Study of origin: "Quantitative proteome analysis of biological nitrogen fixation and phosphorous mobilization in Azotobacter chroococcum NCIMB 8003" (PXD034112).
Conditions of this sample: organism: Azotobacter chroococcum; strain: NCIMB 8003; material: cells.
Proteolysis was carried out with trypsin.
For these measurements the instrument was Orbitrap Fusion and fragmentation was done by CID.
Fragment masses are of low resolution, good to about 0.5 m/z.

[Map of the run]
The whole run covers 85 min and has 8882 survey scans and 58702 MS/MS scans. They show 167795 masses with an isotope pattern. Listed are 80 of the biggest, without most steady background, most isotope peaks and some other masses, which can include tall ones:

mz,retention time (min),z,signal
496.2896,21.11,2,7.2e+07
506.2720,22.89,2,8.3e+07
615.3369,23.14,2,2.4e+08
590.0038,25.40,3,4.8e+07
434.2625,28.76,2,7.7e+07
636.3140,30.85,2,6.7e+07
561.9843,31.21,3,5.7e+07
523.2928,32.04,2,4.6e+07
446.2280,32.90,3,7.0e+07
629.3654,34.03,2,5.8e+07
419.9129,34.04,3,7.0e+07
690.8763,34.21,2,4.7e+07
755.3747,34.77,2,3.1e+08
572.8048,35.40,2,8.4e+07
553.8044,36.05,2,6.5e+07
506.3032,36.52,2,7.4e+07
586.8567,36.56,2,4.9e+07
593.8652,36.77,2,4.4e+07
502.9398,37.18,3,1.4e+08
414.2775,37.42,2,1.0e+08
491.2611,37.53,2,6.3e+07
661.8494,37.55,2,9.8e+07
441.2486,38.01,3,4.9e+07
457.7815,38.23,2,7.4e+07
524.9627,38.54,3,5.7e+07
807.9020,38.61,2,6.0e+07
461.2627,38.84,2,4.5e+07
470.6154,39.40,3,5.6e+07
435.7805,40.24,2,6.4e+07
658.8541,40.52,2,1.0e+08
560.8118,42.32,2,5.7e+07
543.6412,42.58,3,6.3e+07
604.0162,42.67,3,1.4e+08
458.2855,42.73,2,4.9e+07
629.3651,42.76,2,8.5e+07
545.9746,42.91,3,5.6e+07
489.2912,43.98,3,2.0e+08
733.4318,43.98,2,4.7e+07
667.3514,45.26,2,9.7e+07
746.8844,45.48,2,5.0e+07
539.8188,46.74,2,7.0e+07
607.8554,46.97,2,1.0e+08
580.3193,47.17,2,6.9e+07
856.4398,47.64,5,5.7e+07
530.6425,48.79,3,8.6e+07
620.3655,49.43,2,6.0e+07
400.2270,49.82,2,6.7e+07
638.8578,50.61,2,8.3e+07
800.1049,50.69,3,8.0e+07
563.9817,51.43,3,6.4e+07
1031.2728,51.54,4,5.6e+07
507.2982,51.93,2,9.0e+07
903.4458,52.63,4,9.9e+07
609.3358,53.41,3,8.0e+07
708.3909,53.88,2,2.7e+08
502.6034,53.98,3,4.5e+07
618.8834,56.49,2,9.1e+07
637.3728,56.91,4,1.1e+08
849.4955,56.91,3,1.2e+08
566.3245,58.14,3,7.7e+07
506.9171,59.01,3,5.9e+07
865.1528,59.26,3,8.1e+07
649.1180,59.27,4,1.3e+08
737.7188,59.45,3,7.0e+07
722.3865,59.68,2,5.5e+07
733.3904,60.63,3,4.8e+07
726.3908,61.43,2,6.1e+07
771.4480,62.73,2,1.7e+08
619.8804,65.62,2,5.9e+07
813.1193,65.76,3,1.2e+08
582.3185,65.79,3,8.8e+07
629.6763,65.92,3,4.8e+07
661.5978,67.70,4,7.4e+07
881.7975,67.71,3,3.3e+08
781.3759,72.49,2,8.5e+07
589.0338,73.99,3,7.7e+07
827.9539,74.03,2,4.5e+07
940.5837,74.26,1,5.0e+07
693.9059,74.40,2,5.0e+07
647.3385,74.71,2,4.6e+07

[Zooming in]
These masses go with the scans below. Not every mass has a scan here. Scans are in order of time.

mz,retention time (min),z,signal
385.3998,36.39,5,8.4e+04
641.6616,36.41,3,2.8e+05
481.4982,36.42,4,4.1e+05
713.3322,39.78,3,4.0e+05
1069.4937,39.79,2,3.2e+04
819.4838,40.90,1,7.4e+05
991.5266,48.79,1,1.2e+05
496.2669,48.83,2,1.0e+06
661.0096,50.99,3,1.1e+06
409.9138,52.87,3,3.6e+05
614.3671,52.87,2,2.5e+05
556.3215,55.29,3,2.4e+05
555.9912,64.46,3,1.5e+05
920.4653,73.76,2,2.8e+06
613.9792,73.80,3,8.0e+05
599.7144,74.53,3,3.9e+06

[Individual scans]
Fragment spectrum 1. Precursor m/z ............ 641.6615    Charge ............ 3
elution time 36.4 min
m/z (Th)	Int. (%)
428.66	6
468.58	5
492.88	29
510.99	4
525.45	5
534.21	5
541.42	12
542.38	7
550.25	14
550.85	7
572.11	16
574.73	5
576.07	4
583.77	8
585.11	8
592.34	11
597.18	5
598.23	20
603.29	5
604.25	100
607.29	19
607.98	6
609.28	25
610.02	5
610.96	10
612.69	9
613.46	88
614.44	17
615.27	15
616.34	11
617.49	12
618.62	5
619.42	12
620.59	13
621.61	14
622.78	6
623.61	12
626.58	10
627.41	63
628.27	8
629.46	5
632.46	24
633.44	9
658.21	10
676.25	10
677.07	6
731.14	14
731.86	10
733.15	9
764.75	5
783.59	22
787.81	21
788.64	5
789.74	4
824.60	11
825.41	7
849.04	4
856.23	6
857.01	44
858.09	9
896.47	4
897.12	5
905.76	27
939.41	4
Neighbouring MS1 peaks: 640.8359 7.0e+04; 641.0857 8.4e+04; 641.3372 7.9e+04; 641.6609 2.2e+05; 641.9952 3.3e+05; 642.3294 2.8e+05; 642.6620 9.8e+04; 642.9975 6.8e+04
Peptide call: IPFTLHDDKPDHSC[+57.0215]LK 99%
Peak identities: 604.25: y15+++, 857.01: y14++, 492.88: y8++, 905.76: y15++, 783.59: y13++, 550.25: y9++, 676.25: y11++, 733.15: y12++, 607.98: y10++, 939.41: b8

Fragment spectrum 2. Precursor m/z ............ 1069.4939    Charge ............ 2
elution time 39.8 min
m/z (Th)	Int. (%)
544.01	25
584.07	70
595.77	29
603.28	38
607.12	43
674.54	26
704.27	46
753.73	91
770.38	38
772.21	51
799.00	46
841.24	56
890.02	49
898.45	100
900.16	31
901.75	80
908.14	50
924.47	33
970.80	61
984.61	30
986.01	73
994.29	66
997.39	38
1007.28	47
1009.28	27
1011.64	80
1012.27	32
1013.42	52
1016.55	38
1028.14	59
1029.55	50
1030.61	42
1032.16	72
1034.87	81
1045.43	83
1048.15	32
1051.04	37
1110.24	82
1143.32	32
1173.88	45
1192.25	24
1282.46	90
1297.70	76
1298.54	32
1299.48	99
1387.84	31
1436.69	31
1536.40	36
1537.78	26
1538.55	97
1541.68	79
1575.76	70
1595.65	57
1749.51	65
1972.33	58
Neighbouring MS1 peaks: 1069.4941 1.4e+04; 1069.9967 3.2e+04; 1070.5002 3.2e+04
Peptide call: AAIC[+57.0215]GAC[+57.0215]HGPDGNSPAPNFPK 90%
Peak identities: 898.45: b9, 1110.24: b11, 1297.70: y13, 1028.14: y10, 841.24: b8, 704.27: b7, 770.38: y7, 1536.40: b16, 1143.32: y11, 1298.54: y13 isotope, 544.01: b6

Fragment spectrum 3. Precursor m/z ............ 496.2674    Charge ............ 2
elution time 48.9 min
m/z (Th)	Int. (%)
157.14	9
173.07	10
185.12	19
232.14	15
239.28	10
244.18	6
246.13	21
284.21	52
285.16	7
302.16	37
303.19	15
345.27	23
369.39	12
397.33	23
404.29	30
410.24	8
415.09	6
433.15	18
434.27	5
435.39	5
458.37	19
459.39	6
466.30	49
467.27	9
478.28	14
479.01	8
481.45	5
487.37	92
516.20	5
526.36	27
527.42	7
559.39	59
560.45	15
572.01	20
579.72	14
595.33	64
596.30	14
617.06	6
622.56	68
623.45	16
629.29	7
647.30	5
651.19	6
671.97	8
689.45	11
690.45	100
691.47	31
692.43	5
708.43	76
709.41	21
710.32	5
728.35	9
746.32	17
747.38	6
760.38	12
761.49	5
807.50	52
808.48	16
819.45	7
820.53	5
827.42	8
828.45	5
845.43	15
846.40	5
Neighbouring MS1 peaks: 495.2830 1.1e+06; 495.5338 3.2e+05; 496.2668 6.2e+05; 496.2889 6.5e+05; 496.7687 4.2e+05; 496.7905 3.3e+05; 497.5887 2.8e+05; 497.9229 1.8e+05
Peptide call: DGEMTLVVK 99%
Peak identities: 690.45: y6, 487.37: prec-H2O++, 559.39: y5, 302.16: b3, 691.47: y6 isotope, 345.27: y3, 246.13: y2, 458.37: y4, 433.15: b4, 746.32: b7, 560.45: y5 isotope, 845.43: b8, 173.07: b2, 728.35: b7-H2O, 410.24: y7++, 827.42: b8-H2O, 629.29: b6-H2O, 819.45: y7, 415.09: b4-H2O, 459.39: y4 isotope, 747.38: b7 isotope, 846.40: b8 isotope, 516.20: b5-H2O, 828.45: b8-H2O isotope, 647.30: b6, 434.27: b4 isotope, 820.53: y7 isotope

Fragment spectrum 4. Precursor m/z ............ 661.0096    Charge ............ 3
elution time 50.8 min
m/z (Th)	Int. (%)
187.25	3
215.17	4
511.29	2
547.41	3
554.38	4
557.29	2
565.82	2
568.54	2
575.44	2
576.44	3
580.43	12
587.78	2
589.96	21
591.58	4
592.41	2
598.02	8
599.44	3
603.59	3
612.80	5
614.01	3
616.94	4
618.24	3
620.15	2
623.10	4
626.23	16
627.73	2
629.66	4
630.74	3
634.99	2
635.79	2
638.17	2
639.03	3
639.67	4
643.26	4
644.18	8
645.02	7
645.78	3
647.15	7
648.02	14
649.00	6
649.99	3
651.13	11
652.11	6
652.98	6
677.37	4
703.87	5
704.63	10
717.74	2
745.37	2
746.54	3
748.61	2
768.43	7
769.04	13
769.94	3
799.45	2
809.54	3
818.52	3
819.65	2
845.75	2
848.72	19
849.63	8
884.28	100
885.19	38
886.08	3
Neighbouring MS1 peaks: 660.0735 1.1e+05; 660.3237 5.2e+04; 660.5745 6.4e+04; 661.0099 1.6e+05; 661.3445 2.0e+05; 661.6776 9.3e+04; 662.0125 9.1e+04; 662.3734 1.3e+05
Peptide call: TLAC[+57.0215]EIVPAVC[+57.0215]GSSFKNK 45%; alternatively TIAC[+57.0215]EIVPAVC[+57.0215]GSSFKNK 45%
I/L variants: identical fragment masses.
Peak identities (best match): 884.28: y16++ or b8, 589.96: y16+++, 848.72: y15++, 598.02: y11++, 768.43: y14++, 703.87: y13++, 215.17: b2, 557.29: b5-H2O

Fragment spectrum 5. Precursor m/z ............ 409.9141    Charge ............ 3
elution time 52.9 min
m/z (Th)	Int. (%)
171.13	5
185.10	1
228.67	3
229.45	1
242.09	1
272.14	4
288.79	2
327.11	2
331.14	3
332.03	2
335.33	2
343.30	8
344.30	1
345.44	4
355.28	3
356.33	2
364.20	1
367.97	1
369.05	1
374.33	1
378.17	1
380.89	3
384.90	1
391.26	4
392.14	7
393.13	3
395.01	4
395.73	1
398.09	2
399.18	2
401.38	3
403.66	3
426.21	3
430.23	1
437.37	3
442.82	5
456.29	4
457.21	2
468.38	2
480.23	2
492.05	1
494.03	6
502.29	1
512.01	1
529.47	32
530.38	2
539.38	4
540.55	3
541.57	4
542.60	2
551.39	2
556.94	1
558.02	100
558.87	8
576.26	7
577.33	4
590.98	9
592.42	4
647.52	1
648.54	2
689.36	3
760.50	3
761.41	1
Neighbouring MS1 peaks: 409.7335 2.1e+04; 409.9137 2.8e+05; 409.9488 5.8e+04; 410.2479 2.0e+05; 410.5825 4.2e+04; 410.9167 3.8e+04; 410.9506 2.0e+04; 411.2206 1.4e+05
Peptide call: LGALIALYEHK 99%
Peak identities: 558.02: y10++, 529.47: y9++, 576.26: y4, 494.03: y8++, 171.13: b2, 539.38: b6, 541.57: b10++, 345.44: y5++, 437.37: y7++, 760.50: y6, 380.89: y6++, 355.28: b4, 689.36: y5, 468.38: b5, 761.41: y6 isotope

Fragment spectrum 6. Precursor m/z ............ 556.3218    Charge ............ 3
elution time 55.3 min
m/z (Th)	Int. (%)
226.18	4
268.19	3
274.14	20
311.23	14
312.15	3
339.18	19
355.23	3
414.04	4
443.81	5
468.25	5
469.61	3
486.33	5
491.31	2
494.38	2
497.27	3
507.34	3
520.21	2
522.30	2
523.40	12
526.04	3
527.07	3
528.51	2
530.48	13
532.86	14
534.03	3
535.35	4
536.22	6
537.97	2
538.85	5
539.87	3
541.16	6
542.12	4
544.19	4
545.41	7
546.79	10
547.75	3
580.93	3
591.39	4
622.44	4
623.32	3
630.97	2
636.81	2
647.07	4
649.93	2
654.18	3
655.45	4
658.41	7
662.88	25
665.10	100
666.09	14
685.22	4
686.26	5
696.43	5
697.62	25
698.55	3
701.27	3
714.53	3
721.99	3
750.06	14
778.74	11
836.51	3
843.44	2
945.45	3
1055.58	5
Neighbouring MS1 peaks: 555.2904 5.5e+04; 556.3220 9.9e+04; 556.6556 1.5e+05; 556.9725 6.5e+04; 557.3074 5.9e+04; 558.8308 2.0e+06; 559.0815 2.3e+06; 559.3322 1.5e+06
Peptide call: APGLPADPIIVHPDVR 99%
Peak identities: 665.10: y12++, 697.62: b14++, 274.14: y2, 339.18: b4, 532.86: y15+++, 311.23: a4 or y8-H2O+++, 750.06: y14++, 523.40: y9++, 486.33: y4, 468.25: y4-H2O, 591.39: b12++, 622.44: b7, 226.18: b3, 580.93: y10++, 945.45: b10, 507.34: b6

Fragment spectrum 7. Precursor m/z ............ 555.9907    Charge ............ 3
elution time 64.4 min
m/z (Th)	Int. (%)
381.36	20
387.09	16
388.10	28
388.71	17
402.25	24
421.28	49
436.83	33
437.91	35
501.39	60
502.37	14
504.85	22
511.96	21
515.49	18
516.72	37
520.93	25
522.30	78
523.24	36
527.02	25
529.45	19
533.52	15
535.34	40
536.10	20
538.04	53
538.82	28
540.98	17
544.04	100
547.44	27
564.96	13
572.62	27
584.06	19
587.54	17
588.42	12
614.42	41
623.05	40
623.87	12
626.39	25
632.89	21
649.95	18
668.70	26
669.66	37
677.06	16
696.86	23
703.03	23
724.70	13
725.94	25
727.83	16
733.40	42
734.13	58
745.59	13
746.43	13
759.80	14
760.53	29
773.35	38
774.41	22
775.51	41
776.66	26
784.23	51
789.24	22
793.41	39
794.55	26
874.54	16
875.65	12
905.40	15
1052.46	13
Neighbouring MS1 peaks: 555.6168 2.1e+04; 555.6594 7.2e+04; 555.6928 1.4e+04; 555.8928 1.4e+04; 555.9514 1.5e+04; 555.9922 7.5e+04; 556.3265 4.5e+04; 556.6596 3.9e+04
Peptide call: VTLDHPEIFLVQVR 99%
Peak identities: 501.39: y4, 784.23: y13++, 733.40: y12++, 614.42: y5, 437.91: y7++, 527.02: b9++, 402.25: y3, 696.86: b12++, 632.89: b11++, 381.36: y6++, 677.06: y11++, 874.54: y7, 905.40: b8, 746.43: b13++, 1052.46: b9, 875.65: y7 isotope

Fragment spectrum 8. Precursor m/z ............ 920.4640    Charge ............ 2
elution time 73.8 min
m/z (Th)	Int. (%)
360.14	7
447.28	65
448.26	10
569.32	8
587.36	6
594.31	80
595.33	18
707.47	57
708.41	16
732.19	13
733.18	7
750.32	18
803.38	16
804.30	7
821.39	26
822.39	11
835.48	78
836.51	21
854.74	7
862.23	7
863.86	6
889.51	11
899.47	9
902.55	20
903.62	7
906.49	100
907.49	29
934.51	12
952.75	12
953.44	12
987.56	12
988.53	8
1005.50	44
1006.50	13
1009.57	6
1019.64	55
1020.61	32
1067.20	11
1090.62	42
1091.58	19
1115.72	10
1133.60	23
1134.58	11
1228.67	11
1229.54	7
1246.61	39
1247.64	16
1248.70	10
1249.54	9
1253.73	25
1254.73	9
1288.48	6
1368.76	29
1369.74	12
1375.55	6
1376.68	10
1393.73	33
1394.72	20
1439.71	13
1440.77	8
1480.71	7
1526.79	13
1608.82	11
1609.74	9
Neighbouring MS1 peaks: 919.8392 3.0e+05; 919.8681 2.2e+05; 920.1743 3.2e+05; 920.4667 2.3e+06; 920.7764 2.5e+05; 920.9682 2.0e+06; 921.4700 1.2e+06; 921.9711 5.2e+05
Peptide call: GGQASADYALAQLFSQGR 99%
Peak identities: 906.49: y8, 594.31: y5, 835.48: y7, 447.28: y4, 707.47: y6, 1019.64: y9, 1005.50: b11, 1090.62: y10, 1246.61: b13, 1393.73: b14, 1020.61: y9 isotope, 907.49: y8 isotope, 1368.76: y12, 821.39: b9, 1253.73: y11, 1133.60: b12, 836.51: y7 isotope, 1394.72: b14 isotope, 1091.58: y10 isotope, 595.33: y5 isotope, 750.32: b8, 708.41: y6 isotope, 803.38: b9-H2O, 1247.64: b13 isotope, 1439.71: y13, 1526.79: y14, 1006.50: b11 isotope, 934.51: b10, 1369.74: y12 isotope, 987.56: b11-H2O, 1608.82: b16, 889.51: y8-NH3, 1134.58: b12 isotope, 1228.67: b13-H2O, 822.39: b9 isotope, 448.26: y4 isotope, 1376.68: b14-NH3, 1609.74: b16 isotope, 1254.73: y11 isotope, 1440.77: y13 isotope, 569.32: b7-H2O, 360.14: y3, 1480.71: b15, 587.36: b7

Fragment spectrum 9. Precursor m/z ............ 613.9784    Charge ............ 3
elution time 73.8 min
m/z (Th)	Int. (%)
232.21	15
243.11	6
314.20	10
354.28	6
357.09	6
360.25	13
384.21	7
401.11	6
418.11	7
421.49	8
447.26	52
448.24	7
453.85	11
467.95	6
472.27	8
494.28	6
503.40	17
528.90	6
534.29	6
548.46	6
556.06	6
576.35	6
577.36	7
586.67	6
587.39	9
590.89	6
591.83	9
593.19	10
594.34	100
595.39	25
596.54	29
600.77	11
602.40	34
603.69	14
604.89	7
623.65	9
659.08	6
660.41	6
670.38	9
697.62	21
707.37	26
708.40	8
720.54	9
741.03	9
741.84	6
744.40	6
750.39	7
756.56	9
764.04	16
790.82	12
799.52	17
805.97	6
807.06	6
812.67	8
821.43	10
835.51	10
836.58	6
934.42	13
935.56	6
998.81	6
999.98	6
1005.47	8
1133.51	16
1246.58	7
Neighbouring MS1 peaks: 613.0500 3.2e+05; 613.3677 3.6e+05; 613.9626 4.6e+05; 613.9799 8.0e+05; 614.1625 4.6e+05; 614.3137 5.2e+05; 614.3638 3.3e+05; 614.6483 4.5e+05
The same neutral mass as scan 8, in a different charge state and at about the same time. Recurring here: scan 8's b11, b12, b13, y3, y4, y5, y6 and y7.
Peptide call: GGQASADYALAQLFSQGR 99%
Peak identities: 594.34: y5, 447.26: y4, 707.37: y6, 595.39: y5 isotope, 697.62: b14++, 799.52: y15++, 503.40: b11++, 764.04: y14++, 1133.51: b12, 232.21: y2, 934.42: b10, 360.25: y3, 453.85: y8++, 835.51: y7, 821.43: b9, 314.20: b4, 720.54: y13++, 587.39: b7, 741.03: b15++, 472.27: b6, 708.40: y6 isotope, 1005.47: b11, 577.36: y5-NH3, 750.39: b8, 1246.58: b13, 448.24: y4 isotope, 384.21: b5-NH3, 243.11: b3, 354.28: y6++, 467.95: b10++, 576.35: y5-H2O, 494.28: b11-H2O++, 836.58: y7 isotope, 401.11: b5, 935.56: b10 isotope

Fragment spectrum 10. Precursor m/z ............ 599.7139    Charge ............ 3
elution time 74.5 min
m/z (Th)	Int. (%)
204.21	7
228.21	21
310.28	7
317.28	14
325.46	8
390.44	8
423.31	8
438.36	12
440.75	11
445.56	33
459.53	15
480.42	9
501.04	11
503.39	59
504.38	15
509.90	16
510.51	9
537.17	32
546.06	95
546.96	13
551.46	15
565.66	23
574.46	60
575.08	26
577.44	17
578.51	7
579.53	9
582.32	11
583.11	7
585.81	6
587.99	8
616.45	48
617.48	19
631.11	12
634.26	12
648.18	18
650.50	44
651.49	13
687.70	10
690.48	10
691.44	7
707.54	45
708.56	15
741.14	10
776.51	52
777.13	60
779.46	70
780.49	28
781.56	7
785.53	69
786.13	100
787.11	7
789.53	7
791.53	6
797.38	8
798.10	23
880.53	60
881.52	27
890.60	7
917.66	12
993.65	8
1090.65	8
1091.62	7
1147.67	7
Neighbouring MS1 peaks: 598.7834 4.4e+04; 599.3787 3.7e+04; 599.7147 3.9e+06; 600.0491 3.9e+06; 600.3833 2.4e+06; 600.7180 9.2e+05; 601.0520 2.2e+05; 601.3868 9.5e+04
Peptide call: VKPVLLGPLTYLWLGK 75%; alternatively VKPVLIGPLTYLWLGK 25%
I/L variants: identical fragment masses.
Peak identities (best match): 546.06: y9++, 779.46: y6, 785.53: y14++, 574.46: y10++, 880.53: y7, 503.39: y4, 616.45: y5, 707.54: b7, 650.50: b6, 780.49: y6 isotope, 881.52: y7 isotope, 228.21: b2, 617.48: y5 isotope, 648.18: b12++, 509.90: b10++, 459.53: b9++, 708.56: b7 isotope, 504.38: y4 isotope, 317.28: y3, 651.49: b6 isotope, 917.66: b9, 631.11: y11++, 440.75: y7++, 501.04: b10-H2O++, 741.14: b13++, 687.70: y12++, 690.48: b7-NH3, 1090.65: y9, 993.65: y8, 390.44: y6++, 797.38: b14++, 204.21: y2, 1147.67: y10, 1091.62: y9 isotope

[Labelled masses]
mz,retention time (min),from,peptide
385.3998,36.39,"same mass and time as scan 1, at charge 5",IPFTLHDDKPDHSC[+57.0215]LK
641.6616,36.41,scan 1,IPFTLHDDKPDHSC[+57.0215]LK
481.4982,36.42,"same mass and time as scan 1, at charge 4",IPFTLHDDKPDHSC[+57.0215]LK
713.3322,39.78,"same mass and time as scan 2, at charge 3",AAIC[+57.0215]GAC[+57.0215]HGPDGNSPAPNFPK
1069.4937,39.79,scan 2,AAIC[+57.0215]GAC[+57.0215]HGPDGNSPAPNFPK
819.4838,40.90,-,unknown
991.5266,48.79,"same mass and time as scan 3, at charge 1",DGEMTLVVK
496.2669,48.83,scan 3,DGEMTLVVK
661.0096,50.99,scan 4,TLAC[+57.0215]EIVPAVC[+57.0215]GSSFKNK (I or L uncertain)
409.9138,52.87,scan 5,LGALIALYEHK
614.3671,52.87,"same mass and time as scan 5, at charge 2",LGALIALYEHK
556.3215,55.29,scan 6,APGLPADPIIVHPDVR
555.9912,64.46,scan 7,VTLDHPEIFLVQVR
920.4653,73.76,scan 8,GGQASADYALAQLFSQGR
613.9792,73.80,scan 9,GGQASADYALAQLFSQGR
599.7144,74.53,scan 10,VKPVLLGPLTYLWLGK (I or L uncertain)